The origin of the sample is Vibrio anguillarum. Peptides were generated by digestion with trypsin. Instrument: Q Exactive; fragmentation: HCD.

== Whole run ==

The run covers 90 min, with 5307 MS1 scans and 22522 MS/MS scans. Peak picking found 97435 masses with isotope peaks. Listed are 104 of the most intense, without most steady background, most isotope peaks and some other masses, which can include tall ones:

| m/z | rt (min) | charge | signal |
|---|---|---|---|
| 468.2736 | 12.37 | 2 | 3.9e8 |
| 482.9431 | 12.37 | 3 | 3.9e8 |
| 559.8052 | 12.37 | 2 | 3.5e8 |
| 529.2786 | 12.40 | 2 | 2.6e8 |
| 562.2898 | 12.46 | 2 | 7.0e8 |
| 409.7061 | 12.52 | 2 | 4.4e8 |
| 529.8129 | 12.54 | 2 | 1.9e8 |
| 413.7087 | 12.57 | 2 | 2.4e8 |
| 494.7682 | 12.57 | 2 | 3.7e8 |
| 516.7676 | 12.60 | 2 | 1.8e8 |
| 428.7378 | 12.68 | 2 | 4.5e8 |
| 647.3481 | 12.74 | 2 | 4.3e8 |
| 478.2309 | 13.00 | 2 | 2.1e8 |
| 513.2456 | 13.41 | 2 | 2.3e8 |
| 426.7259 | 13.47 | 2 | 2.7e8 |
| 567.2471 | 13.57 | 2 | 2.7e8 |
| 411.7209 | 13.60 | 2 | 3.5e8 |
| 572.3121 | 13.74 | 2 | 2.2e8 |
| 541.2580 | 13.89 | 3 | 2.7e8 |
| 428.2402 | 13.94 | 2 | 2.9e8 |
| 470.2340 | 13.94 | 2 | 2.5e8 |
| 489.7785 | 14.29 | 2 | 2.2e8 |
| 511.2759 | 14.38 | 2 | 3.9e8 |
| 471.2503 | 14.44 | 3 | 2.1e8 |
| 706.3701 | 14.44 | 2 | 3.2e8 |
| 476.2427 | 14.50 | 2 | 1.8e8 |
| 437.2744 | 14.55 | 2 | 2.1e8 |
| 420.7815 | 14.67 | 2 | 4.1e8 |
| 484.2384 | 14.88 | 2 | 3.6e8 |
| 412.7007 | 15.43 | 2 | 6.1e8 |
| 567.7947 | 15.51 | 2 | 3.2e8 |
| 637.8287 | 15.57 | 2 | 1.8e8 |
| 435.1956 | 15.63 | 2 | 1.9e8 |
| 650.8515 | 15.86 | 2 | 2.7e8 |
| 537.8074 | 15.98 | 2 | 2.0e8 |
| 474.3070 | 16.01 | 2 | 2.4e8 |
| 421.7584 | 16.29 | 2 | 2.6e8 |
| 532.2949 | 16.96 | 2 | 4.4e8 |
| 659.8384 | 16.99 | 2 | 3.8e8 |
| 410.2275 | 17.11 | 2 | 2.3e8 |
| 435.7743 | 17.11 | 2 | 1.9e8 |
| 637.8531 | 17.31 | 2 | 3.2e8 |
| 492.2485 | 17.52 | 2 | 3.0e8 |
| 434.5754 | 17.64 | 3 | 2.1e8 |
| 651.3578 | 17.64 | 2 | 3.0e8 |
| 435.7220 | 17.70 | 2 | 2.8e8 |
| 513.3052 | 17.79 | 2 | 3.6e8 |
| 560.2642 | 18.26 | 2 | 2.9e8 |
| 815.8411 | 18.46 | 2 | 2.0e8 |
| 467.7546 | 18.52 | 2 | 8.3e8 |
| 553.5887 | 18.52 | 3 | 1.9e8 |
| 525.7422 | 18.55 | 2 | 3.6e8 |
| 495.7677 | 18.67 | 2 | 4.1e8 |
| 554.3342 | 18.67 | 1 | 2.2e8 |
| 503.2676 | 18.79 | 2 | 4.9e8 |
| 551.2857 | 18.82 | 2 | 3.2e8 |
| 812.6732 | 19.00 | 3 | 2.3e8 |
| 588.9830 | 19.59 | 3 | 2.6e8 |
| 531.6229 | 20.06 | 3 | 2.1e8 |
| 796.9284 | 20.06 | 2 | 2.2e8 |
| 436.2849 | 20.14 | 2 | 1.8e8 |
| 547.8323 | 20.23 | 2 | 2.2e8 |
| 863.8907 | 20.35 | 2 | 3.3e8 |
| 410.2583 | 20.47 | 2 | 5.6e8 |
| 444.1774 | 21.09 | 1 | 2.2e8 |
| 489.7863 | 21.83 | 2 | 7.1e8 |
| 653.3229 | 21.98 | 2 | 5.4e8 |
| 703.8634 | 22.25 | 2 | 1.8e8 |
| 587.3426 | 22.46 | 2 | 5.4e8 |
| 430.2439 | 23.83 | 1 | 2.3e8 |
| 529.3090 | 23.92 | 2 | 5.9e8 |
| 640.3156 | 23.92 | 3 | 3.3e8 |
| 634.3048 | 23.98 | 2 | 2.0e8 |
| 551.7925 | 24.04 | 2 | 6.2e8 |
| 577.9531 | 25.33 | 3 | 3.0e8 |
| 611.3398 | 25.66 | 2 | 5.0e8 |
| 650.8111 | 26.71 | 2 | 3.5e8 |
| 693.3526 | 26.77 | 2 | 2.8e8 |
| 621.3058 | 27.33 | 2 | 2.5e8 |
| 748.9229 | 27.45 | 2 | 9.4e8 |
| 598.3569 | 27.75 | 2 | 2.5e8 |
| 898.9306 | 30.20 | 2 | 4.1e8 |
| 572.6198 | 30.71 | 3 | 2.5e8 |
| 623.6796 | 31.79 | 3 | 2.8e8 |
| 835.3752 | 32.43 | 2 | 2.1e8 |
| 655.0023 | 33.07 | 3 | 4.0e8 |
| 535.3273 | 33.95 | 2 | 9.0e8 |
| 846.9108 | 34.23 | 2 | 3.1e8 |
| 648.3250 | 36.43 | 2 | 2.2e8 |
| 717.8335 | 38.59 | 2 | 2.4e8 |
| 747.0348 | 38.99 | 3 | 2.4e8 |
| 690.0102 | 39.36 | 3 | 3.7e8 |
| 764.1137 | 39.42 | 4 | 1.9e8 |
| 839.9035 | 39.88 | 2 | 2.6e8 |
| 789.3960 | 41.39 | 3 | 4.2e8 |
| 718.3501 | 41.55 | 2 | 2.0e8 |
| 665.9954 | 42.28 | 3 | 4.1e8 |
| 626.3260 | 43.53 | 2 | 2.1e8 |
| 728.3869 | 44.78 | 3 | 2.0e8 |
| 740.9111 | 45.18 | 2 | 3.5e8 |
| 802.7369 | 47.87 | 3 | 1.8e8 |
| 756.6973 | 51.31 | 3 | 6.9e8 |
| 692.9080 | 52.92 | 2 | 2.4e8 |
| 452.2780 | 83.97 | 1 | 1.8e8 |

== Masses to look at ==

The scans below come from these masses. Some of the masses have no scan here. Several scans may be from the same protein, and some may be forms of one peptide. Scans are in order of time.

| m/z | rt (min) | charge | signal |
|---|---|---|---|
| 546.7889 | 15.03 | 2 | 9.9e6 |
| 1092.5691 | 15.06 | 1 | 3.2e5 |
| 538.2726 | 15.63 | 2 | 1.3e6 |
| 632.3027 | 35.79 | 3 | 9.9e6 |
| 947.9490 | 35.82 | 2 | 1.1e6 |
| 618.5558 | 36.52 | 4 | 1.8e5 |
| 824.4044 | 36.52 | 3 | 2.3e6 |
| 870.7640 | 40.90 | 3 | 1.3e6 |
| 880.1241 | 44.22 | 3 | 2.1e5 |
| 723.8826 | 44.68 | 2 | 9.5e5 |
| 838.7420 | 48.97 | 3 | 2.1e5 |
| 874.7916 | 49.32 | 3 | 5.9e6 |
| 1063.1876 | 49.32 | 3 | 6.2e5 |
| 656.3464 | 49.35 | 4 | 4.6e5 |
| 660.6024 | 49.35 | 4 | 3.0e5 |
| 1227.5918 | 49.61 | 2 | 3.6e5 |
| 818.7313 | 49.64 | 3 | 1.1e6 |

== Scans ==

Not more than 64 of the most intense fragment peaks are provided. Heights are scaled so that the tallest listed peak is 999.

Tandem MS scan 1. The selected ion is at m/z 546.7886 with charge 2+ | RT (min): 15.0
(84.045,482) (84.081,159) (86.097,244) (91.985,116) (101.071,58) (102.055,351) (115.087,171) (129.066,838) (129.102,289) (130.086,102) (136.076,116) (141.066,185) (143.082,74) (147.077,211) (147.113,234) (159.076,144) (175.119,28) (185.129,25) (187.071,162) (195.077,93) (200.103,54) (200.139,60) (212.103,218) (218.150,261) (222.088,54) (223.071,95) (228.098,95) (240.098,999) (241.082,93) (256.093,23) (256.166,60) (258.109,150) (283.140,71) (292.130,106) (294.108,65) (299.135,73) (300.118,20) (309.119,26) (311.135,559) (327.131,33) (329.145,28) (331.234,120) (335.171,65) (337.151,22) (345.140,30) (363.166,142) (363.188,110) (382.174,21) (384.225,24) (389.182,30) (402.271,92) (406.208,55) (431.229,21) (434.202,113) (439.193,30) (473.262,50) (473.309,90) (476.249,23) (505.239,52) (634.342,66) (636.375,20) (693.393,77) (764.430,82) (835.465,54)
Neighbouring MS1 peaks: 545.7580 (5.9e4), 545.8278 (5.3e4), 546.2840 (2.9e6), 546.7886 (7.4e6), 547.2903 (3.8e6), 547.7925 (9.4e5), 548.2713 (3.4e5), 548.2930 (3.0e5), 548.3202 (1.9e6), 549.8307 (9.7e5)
Candidate sequences:
1. EQAAGYAALAK	near certain
Protein: Glycine dehydrogenase (decarboxylating) (gcvP, A0AAW4AYF6)
Peak annotations:
84.05 imm. E-H2O
84.08 imm. K-NH3
86.10 imm. L/I
101.07 imm. Q
102.06 a1
115.09 int. AA-CO
129.07 int. AG
129.10 y1-H2O
130.09 y1-NH3
136.08 imm. Y
143.08 int. AA
147.11 y1
185.13 int. AL
200.10 int. QA
200.14 y2-H2O
218.15 y2
240.10 b2-H2O
241.08 b2-NH3
256.17 int. AAL
258.11 b2
292.13 int. AGY
311.14 b3-H2O
329.15 b3
331.23 y3
363.17 int. AAGY
382.17 b4-H2O
402.27 y4
439.19 b5-H2O
473.31 y5
636.38 y6
693.39 y7
764.43 y8
835.47 y9

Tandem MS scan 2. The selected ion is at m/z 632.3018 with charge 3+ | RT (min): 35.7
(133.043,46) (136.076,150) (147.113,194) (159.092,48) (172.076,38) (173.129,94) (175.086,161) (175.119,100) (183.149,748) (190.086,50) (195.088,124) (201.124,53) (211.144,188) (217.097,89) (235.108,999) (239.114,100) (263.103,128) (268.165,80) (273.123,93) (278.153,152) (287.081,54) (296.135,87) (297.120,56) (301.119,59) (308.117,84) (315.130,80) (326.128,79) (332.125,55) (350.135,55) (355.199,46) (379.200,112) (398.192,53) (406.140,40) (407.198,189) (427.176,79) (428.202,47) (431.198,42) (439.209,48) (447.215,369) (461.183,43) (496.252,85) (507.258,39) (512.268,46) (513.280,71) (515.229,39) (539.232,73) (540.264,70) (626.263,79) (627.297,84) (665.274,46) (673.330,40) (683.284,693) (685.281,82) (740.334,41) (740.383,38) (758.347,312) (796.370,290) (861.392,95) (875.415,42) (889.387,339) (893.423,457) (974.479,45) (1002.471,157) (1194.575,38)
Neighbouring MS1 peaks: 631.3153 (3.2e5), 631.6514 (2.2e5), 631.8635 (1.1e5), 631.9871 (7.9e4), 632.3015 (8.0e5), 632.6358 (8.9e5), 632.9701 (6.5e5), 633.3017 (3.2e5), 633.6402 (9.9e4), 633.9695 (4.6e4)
Candidate sequences:
1. DFSLTHGMIPLGSC(cam)TMK	near certain
Protein: Glycine dehydrogenase (decarboxylating) (gcvP, A0AAW4AYF6)
Peak annotations:
133.04 imm. C(cam)
147.11 y1
173.13 int. SL-CO
183.15 int. IP-CO
195.09 int. HG
201.12 int. SL
211.14 int. IP
235.11 a2
239.11 int. TH
263.10 b2
268.17 int. PLG
278.15 y2
296.14 int. THG
326.13 int. HGM
332.13 b3-H2O
350.14 b3
355.20 int. PLGS
379.20 y3
406.14 int. GSC(cam)T
427.18 int. THGM
439.21 int. HGMI
447.22 y8++
515.23 int. PLGSC(cam)
539.23 y4
626.26 y5
665.27 y6-H2O
683.28 y6
740.33 b7-H2O
758.35 b7
796.37 y7
861.39 a8
875.42 y8-H2O
889.39 b8
893.42 y8
974.48 a9
1002.47 b9
1194.58 y11

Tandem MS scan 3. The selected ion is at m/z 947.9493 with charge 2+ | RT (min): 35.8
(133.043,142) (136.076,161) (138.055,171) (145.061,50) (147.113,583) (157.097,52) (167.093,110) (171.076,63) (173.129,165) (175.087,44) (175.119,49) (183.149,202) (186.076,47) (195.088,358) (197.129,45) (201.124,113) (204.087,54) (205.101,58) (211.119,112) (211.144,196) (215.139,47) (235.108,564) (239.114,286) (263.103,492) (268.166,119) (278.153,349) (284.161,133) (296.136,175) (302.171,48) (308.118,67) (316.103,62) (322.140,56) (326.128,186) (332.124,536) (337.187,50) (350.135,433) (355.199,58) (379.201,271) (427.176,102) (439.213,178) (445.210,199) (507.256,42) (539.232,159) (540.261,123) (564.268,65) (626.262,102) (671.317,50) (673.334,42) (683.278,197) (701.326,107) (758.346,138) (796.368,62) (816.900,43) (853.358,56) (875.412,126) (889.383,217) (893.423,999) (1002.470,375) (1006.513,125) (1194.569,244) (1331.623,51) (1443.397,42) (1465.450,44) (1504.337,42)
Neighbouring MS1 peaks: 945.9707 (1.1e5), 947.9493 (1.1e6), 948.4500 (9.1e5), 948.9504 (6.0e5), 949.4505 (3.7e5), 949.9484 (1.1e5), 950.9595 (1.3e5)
Same neutral mass as scan 2, at another charge and at about the same time. Recurring here: scan 2's y2, y3, y4, y5, y6, y7, y8 and y11.
Candidate sequences:
1. DFSLTHGMIPLGSC(cam)TMK	near certain
Protein: Glycine dehydrogenase (decarboxylating) (gcvP, A0AAW4AYF6)
Peak annotations:
133.04 imm. C(cam)
145.06 int. GS
147.11 y1
167.09 int. HG-CO
173.13 int. SL-CO
183.15 int. IP-CO
195.09 int. HG
197.13 int. LT-H2O
201.12 int. SL
211.12 int. TH-CO
211.14 int. IP
215.14 int. LT
235.11 a2
239.11 int. TH
263.10 b2
268.17 int. PLG
278.15 y2
284.16 int. SLT-H2O
296.14 int. THG
302.17 int. SLT
322.14 a3
326.13 int. HGM
332.12 b3-H2O
350.14 b3
355.20 int. PLGS
379.20 y3
427.18 int. THGM
439.21 int. HGMI
445.21 b4-H2O
539.23 y4
564.27 b5
626.26 y5
673.33 a6
683.28 y6
701.33 b6
758.35 b7
796.37 y7
816.90 y15++
875.41 y8-H2O
889.38 b8
893.42 y8
1002.47 b9
1006.51 y9
1194.57 y11
1331.62 y12

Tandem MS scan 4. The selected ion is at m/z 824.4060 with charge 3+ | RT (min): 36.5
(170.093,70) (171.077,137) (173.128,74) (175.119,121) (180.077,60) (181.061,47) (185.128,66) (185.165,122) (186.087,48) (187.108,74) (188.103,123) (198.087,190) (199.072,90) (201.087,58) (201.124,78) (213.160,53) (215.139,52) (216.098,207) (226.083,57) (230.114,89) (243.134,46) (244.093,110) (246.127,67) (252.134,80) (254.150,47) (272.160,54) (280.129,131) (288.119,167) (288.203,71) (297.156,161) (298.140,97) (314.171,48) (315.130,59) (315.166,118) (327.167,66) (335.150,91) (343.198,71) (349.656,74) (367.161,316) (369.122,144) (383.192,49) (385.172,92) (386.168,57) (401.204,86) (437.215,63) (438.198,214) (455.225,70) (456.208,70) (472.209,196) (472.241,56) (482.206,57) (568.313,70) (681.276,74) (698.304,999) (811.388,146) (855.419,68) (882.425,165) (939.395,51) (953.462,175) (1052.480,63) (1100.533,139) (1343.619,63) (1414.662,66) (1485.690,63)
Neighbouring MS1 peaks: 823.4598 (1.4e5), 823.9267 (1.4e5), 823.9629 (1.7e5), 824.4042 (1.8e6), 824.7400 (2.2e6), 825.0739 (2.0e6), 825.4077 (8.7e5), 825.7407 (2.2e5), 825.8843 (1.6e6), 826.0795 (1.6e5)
Candidate sequences:
1. QSVSALSAEIAANEFAAIPEHC(cam)R	near certain
Protein: Glycine dehydrogenase (decarboxylating) (gcvP, A0AAW4AYF6)
Peak annotations:
173.13 int. LS-CO
175.12 y1
185.13 int. AL
186.09 int. AN
187.11 int. SV
188.10 a2
198.09 b2-H2O
199.07 b2-NH3
201.09 int. AE
201.12 int. LS
215.14 int. EI-CO
216.10 b2
226.08 int. NE-H2O
243.13 int. EI
244.09 int. NE
254.15 int. SAL-H2O
272.16 int. SAL
288.12 int. SAE
297.16 b3-H2O
298.14 b3-NH3
314.17 int. AEI
315.13 int. ANE
315.17 b3
335.15 y2
343.20 int. ALSA
349.66 y5++
385.17 b4-NH3
386.17 int. AANE
401.20 int. LSAE
455.23 b5-H2O
456.21 b5-NH3
472.21 y3
568.31 b6-H2O
681.28 y5-NH3
698.30 y5
811.39 y6
855.42 b9-H2O
882.43 y7
953.46 y8
1100.53 y9
1343.62 y11
1414.66 y12
1485.69 y13

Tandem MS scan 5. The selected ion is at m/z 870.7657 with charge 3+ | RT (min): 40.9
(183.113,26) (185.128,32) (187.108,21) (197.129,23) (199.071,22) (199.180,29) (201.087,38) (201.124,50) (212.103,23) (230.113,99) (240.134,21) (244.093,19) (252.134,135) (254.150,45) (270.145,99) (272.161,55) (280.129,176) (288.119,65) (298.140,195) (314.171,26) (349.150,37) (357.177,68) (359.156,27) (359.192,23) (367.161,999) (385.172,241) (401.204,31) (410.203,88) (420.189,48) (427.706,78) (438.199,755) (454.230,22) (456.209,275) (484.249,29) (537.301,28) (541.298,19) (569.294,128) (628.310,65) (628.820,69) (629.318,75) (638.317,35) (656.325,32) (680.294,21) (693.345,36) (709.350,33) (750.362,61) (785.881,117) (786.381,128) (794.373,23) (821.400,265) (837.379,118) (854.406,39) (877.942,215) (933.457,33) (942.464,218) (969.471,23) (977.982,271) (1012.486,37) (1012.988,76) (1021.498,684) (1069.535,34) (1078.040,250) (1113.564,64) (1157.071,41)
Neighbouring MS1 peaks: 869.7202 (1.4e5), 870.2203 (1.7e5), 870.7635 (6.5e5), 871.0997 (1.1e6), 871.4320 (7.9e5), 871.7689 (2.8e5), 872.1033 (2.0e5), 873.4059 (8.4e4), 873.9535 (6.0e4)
Candidate sequences:
1. (pyro)-QSVSALSAEIAANEFAAIPEHC(cam)RR	near certain
Protein: Glycine dehydrogenase (decarboxylating) (gcvP, A0AAW4AYF6)
Peak annotations:
183.11 int. LS-H2O
185.13 int. AL
187.11 int. SV
199.07 b2
201.09 int. AE
201.12 int. LS
244.09 int. NE
254.15 int. SAL-H2O
270.15 a3
272.16 int. SAL
280.13 b3-H2O
288.12 int. SAE
298.14 b3
314.17 int. AEI
357.18 a4
359.19 int. SALS
367.16 b4-H2O
385.17 b4
401.20 int. LSAE
427.71 y6++
438.20 b5-H2O
456.21 b5
484.25 y7++
541.30 a6
569.29 b6
628.31 y4
628.82 y10++
629.32 y10++ iso1
638.32 b7-H2O
656.33 b7
680.29 int. PEHC(cam)R
693.35 y11++
709.35 b8-H2O
750.36 y12++
785.88 y13++
786.38 y13++ iso1
821.40 y14++
837.38 y6-NH3
854.41 y6
877.94 y15++
933.46 y16-H2O++
942.46 y16++
977.98 y17++
1012.49 y18-H2O++
1012.99 y18-NH3++
1021.50 y18++
1069.54 y19-NH3++
1078.04 y19++
1113.56 y20++
1157.07 y21++

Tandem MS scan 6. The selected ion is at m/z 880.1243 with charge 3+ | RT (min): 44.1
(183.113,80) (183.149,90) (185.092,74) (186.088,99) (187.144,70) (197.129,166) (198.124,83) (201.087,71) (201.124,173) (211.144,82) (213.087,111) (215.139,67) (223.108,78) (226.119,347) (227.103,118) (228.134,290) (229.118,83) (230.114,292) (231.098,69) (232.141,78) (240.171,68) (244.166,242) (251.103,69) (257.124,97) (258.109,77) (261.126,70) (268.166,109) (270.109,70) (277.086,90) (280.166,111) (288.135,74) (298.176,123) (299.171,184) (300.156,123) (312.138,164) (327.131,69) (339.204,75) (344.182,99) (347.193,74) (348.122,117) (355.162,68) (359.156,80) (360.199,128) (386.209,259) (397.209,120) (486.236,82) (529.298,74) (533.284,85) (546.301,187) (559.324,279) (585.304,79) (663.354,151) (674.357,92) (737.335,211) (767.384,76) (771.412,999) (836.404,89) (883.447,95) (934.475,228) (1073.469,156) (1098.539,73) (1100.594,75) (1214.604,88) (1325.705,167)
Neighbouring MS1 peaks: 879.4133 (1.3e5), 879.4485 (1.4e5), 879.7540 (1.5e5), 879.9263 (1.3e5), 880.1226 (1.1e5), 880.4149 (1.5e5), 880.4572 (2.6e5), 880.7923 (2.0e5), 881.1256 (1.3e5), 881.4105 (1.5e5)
Candidate sequences:
1. LNAAAEM(ox)IPVTWPQFGSIHPFAPK	very likely
Protein: Glycine dehydrogenase (decarboxylating) (gcvP, A0AAW4AYF6)
Peak annotations:
228.13 b2
244.17 y2
280.17 y5++
298.18 y3-NH3
299.17 b3
559.32 y5
663.35 y12++
1100.59 y10
1325.71 y12

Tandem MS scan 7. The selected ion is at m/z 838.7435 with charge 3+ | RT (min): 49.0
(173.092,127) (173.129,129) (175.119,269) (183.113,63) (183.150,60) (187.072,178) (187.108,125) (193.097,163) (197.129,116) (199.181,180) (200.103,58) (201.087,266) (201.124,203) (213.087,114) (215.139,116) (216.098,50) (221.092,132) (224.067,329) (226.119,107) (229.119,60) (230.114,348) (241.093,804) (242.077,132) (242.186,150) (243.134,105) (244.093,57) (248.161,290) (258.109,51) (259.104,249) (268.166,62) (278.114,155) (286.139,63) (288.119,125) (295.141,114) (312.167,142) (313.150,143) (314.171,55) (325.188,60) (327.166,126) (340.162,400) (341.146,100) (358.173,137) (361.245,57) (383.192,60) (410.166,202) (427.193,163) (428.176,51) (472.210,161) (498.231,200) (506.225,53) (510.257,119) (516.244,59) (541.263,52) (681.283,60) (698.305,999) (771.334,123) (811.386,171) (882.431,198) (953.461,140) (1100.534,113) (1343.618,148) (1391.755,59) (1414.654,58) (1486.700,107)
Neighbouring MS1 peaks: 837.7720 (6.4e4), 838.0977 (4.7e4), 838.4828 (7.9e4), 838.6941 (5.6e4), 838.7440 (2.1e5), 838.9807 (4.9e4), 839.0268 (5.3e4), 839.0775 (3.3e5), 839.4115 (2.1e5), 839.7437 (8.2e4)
Relative to scan 4, this peptide measures about 43.01 Da heavier. Shared peaks include scan 4's y1, y3, y5, y6, y7, y8, y9 and y11. Moved by the same mass: that scan's b2 to 259.10, b3 to 358.17.
Candidate sequences:
1. (carb)-QSVSALSAEIAANEFAAIPEHC(cam)R	very likely
Protein: Glycine dehydrogenase (decarboxylating) (gcvP, A0AAW4AYF6)
Peak annotations:
173.09 int. AE-CO
173.13 int. LS-CO
175.12 y1
183.11 int. LS-H2O
187.11 int. SV
201.09 int. AE
201.12 int. LS
215.14 int. EI-CO
216.10 int. NE-CO
241.09 b2-H2O
242.08 b2-NH3
243.13 int. EI
244.09 int. NE
259.10 b2
288.12 int. SAE
314.17 int. AEI
340.16 b3-H2O
341.15 b3-NH3
358.17 b3
427.19 b4-H2O
428.18 b4-NH3
472.21 y3
498.23 b5-H2O
516.24 b5
681.28 y5-NH3
698.31 y5
811.39 y6
882.43 y7
953.46 y8
1100.53 y9
1343.62 y11

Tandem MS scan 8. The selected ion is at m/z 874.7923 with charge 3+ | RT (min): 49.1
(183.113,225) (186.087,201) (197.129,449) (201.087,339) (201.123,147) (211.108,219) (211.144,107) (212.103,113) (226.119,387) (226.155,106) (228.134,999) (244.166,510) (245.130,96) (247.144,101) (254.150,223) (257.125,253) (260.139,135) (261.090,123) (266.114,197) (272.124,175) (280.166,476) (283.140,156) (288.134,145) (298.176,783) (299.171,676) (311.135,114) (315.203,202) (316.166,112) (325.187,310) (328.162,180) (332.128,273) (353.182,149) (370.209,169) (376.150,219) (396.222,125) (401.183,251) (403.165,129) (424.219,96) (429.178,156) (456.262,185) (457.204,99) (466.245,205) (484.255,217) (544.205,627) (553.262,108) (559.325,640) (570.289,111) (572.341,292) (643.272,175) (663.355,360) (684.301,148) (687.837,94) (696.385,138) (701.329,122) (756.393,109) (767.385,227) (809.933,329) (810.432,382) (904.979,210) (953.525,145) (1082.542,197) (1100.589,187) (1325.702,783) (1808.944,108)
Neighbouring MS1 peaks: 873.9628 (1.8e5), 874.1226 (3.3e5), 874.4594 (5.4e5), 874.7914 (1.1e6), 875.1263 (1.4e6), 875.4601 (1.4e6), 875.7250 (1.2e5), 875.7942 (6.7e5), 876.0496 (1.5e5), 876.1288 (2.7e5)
Compared with scan 6, this peptide measures about 16.00 Da lighter. Shared peaks include scan 6's b2, b3, y2, y5, y5++, y10, y12 and y12++.
Candidate sequences:
1. LNAAAEMIPVTWPQFGSIHPFAPK	near certain
Protein: Glycine dehydrogenase (decarboxylating) (gcvP, A0AAW4AYF6)
Peak annotations:
183.11 int. VT-H2O
186.09 int. NA
197.13 int. PV
201.09 int. AE
201.12 int. VT
211.11 b2-NH3
211.14 int. IP
226.12 int. PQ
226.16 y2-H2O
228.13 b2
244.17 y2
245.13 int. MI
257.13 int. NAA
260.14 int. TW-CO
261.09 int. EM
272.12 int. AAE
280.17 y5++
288.13 int. TW
298.18 y3-NH3
299.17 b3
315.20 y3
316.17 int. PFA
328.16 int. NAAA
332.13 int. AEM
353.18 b4-NH3
370.21 b4
403.17 int. AAEM
424.22 b5-NH3
484.26 int. PVTW
553.26 b6-NH3
559.33 y5
570.29 b6
663.36 y12++
684.30 b7-NH3
696.39 y6
701.33 b7
756.39 y13++
904.98 y16++
953.53 y9
1100.59 y10
1325.70 y12
1808.94 y16

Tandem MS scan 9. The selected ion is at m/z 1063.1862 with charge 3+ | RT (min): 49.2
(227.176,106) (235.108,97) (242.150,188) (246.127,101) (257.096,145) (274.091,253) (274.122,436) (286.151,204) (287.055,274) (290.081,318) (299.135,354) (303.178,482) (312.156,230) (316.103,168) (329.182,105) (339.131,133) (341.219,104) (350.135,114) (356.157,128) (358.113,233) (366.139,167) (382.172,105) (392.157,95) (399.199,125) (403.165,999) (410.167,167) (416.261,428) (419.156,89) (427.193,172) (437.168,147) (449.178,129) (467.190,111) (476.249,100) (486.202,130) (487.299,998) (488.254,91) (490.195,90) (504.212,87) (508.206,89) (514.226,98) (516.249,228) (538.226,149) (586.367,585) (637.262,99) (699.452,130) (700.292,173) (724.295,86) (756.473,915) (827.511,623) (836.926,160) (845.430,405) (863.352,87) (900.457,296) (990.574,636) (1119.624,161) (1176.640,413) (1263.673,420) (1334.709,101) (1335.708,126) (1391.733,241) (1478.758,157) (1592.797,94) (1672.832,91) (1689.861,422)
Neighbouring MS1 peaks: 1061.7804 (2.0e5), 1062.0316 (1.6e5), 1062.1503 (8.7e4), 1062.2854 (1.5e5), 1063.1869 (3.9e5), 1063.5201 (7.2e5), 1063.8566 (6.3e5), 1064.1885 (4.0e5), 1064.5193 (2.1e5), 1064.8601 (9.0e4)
Candidate sequences:
1. LC(cam)EITGYDAFSLQPNSGASGEYAGLVAIQR	near certain
Protein: Glycine dehydrogenase (decarboxylating) (gcvP, A0AAW4AYF6)
Peak annotations:
235.11 int. FS
242.15 int. LQ
246.13 a2
274.12 b2
286.15 y2-NH3
290.08 int. C(cam)E
299.14 int. PNS
303.18 y2
329.18 int. SLQ
341.22 int. AGLV
350.14 int. YDA
356.16 int. PNSG
403.17 b3
416.26 y3
427.19 int. QPNS
437.17 int. TGYD
476.25 int. FSLQ
487.30 y4
488.25 a4
504.21 int. C(cam)EIT
514.23 int. PNSGAS
516.25 b4
586.37 y5
699.45 y6
756.47 y7
827.51 y8
836.93 y17-NH3++
845.43 y17++
900.46 y18-H2O++
990.57 y9
1119.62 y10
1176.64 y11
1263.67 y12
1334.71 y13
1335.71 y13 iso1
1391.73 y14
1478.76 y15
1592.80 y16
1672.83 y17-NH3
1689.86 y17

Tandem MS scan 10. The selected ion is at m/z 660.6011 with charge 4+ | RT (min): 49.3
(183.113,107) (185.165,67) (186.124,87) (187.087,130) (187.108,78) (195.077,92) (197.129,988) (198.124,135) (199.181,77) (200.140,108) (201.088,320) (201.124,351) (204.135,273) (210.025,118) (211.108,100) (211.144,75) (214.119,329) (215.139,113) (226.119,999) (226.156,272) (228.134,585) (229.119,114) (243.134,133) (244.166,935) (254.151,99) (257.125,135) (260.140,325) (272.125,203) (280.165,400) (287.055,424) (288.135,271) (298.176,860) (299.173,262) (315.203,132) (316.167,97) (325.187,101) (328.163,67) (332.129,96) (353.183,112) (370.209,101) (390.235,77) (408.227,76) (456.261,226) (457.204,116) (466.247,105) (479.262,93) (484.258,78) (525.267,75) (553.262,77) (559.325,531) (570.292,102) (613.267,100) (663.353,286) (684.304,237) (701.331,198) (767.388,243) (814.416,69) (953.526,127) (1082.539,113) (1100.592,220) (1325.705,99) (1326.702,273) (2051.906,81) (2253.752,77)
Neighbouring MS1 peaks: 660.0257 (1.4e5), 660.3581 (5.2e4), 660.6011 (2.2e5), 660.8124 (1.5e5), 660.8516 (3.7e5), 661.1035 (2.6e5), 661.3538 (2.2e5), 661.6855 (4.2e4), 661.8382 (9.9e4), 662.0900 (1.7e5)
Candidate sequences:
1. LNAAAEMIPVTW(ox)PQFGSIHPFAPK via the M+1 peak	very likely
Protein: Glycine dehydrogenase (decarboxylating) (gcvP, A0AAW4AYF6)
Peak annotations:
200.14 a2
211.11 b2-NH3
214.12 int. AAA
226.16 y2-H2O
228.13 b2
244.17 y2
257.13 int. NAA
272.13 int. AAE
280.17 y5++
298.18 y3-NH3
299.17 b3
315.20 y3
316.17 int. PFA
328.16 int. NAAA
332.13 int. AEM
353.18 b4-NH3
370.21 b4
553.26 b6-NH3
559.33 y5
570.29 b6
663.35 y12++
684.30 b7-NH3
701.33 b7
814.42 b8
953.53 y9
1100.59 y10
1325.71 y12
1326.70 y12 iso1

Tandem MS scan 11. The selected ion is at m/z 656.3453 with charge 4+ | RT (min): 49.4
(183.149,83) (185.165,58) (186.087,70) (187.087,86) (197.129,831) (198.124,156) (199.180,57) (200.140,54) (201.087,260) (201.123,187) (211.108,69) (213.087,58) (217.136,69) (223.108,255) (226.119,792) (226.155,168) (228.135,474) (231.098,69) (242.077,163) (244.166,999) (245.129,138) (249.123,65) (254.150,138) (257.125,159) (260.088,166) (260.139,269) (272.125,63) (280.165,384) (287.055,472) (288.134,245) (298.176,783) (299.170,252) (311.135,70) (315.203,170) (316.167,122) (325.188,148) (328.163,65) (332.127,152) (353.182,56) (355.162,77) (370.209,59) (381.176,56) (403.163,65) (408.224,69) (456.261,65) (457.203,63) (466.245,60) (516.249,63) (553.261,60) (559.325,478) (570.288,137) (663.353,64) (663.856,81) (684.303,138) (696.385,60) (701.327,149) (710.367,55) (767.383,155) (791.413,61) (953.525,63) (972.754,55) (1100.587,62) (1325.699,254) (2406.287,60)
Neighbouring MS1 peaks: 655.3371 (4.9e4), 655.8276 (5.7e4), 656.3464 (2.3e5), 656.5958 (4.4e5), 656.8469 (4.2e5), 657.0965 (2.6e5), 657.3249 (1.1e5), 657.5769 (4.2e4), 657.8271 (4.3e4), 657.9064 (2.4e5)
The same neutral mass as scan 8, in a different charge state and at about the same time. Shared peaks include that scan's y3, y5, y5++, y6, y9, y10, y12 and y12++.
Candidate sequences:
1. LNAAAEMIPVTWPQFGSIHPFAPK	near certain
Protein: Glycine dehydrogenase (decarboxylating) (gcvP, A0AAW4AYF6)
Peak annotations:
186.09 int. NA
197.13 int. PV
198.12 int. PQ-CO
200.14 a2
201.09 int. AE
201.12 int. VT
211.11 b2-NH3
217.14 int. PF-CO
226.12 int. PQ
226.16 y2-H2O
228.14 b2
244.17 y2
245.13 int. PF
257.13 int. NAA
260.14 int. TW-CO
272.13 int. AAE
280.17 y5++
288.13 int. TW
298.18 y3-NH3
299.17 b3
315.20 y3
316.17 int. PFA
328.16 int. NAAA
332.13 int. AEM
353.18 b4-NH3
370.21 b4
403.16 int. AAEM
553.26 b6-NH3
559.33 y5
570.29 b6
663.35 y12++
663.86 y12++ iso1
684.30 b7-NH3
696.39 y6
701.33 b7
953.53 y9
1100.59 y10
1325.70 y12

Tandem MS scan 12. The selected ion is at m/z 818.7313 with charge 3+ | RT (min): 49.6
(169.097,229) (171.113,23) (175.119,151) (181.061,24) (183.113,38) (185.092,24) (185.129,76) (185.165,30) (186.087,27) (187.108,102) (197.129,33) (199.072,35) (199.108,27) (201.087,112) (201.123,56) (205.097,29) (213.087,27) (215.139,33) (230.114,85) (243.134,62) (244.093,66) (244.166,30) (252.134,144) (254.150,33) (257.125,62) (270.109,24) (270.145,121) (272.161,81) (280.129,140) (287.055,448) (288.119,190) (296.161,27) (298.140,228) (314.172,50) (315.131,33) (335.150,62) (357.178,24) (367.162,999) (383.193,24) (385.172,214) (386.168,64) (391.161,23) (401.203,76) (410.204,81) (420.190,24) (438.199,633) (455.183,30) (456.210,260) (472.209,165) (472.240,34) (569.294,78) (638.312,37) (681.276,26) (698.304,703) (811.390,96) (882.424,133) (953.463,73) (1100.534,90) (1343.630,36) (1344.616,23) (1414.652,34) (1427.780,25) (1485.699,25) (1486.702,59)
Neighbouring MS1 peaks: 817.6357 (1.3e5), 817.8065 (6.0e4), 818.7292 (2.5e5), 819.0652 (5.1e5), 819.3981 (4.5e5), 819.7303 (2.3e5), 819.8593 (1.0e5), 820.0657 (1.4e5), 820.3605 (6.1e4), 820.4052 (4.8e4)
Against scan 4, the neutral mass is about 17.02 Da lighter. The peaks in common include that scan's y5, y6, y7, y8, y9, y11, y12 and y13. Moved by the same mass: scan 4's b2 to 199.07, b3 to 298.14.
Candidate sequences:
1. (pyro)-QSVSALSAEIAANEFAAIPEHC(cam)R	near certain
Protein: Glycine dehydrogenase (decarboxylating) (gcvP, A0AAW4AYF6)
Peak annotations:
169.10 int. SV-H2O
175.12 y1
181.06 b2-H2O
183.11 int. LS-H2O
185.13 int. AL
186.09 int. AN
187.11 int. SV
199.07 b2
201.09 int. AE
201.12 int. LS
215.14 int. EI-CO
243.13 int. EI
244.09 int. NE
254.15 int. SAL-H2O
257.13 int. AAN
270.11 int. SAE-H2O
270.15 a3
272.16 int. SAL
280.13 b3-H2O
288.12 int. SAE
296.16 int. AEI-H2O
298.14 b3
314.17 int. AEI
315.13 int. ANE
335.15 y2
357.18 a4
367.16 b4-H2O
385.17 b4
386.17 int. AANE
391.16 int. NEF
401.20 int. LSAE
438.20 b5-H2O
455.18 y3-NH3
456.21 b5
472.21 y3
569.29 b6
638.31 b7-H2O
681.28 y5-NH3
698.30 y5
811.39 y6
882.42 y7
953.46 y8
1100.53 y9
1343.63 y11
1414.65 y12
1485.70 y13

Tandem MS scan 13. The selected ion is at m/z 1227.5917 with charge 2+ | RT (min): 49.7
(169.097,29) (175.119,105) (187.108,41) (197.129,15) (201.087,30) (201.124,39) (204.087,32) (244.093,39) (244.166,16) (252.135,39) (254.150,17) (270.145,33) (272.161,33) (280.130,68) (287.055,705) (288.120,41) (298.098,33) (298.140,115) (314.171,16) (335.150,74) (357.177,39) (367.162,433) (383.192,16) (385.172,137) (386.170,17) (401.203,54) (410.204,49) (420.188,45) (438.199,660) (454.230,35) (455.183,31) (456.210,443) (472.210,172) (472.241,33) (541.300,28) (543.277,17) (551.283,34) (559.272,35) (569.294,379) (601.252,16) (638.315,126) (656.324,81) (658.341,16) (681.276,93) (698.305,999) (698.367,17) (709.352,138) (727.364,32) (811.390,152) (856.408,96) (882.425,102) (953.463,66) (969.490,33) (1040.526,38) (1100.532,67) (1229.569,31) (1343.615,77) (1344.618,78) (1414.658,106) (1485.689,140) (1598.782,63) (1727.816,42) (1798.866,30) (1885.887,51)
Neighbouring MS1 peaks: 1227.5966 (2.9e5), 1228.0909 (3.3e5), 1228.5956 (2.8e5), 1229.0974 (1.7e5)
Same neutral mass as scan 12, in a different charge state and at about the same time. Recurring here: that scan's y5, y6, y7, y8, y9, y11, y12 and y13.
Candidate sequences:
1. (pyro)-QSVSALSAEIAANEFAAIPEHC(cam)R	near certain
Protein: Glycine dehydrogenase (decarboxylating) (gcvP, A0AAW4AYF6)
Peak annotations:
169.10 int. SV-H2O
175.12 y1
187.11 int. SV
201.09 int. AE
201.12 int. LS
244.09 int. NE
254.15 int. SAL-H2O
270.15 a3
272.16 int. SAL
280.13 b3-H2O
288.12 int. SAE
298.10 int. HC(cam)
298.14 b3
314.17 int. AEI
335.15 y2
357.18 a4
367.16 b4-H2O
385.17 b4
386.17 int. AANE
401.20 int. LSAE
438.20 b5-H2O
455.18 y3-NH3
456.21 b5
472.21 y3
541.30 a6
551.28 b6-H2O
569.29 b6
601.25 y4
638.32 b7-H2O
656.32 b7
681.28 y5-NH3
698.31 y5
709.35 b8-H2O
727.36 b8
811.39 y6
856.41 b9
882.43 y7
953.46 y8
969.49 b10
1040.53 b11
1100.53 y9
1229.57 y10
1343.62 y11
1344.62 y11 iso1
1414.66 y12
1485.69 y13
1598.78 y14
1727.82 y15
1798.87 y16
1885.89 y17

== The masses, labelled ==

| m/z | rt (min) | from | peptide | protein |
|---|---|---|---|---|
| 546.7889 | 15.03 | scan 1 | EQAAGYAALAK | gcvP |
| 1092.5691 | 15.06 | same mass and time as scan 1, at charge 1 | EQAAGYAALAK | gcvP |
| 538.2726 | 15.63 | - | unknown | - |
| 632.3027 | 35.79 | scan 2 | DFSLTHGMIPLGSC(cam)TMK | gcvP |
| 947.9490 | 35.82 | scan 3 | DFSLTHGMIPLGSC(cam)TMK | gcvP |
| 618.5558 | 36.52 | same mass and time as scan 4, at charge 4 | QSVSALSAEIAANEFAAIPEHC(cam)R | gcvP |
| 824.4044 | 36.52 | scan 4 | QSVSALSAEIAANEFAAIPEHC(cam)R | gcvP |
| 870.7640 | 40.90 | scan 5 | (pyro)-QSVSALSAEIAANEFAAIPEHC(cam)RR | gcvP |
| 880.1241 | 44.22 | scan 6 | LNAAAEM(ox)IPVTWPQFGSIHPFAPK | gcvP |
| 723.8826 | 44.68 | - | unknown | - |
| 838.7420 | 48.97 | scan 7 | (carb)-QSVSALSAEIAANEFAAIPEHC(cam)R | gcvP |
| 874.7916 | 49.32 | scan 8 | LNAAAEMIPVTWPQFGSIHPFAPK | gcvP |
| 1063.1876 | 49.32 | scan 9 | LC(cam)EITGYDAFSLQPNSGASGEYAGLVAIQR | gcvP |
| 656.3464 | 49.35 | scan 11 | LNAAAEMIPVTWPQFGSIHPFAPK | gcvP |
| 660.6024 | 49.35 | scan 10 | LNAAAEMIPVTW(ox)PQFGSIHPFAPK via the M+1 peak | gcvP |
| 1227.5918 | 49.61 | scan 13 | (pyro)-QSVSALSAEIAANEFAAIPEHC(cam)R | gcvP |
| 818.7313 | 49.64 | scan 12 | (pyro)-QSVSALSAEIAANEFAAIPEHC(cam)R | gcvP |

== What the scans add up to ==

- Scans 1, 2, 3, 4, 5, 6, 7, 8, 9, 10, 11, 12 and 13: 6 peptides of Glycine dehydrogenase (decarboxylating) (gcvP, A0AAW4AYF6). These scans cover residues 447-470, 500-551 and 557-586 of its 959 residues.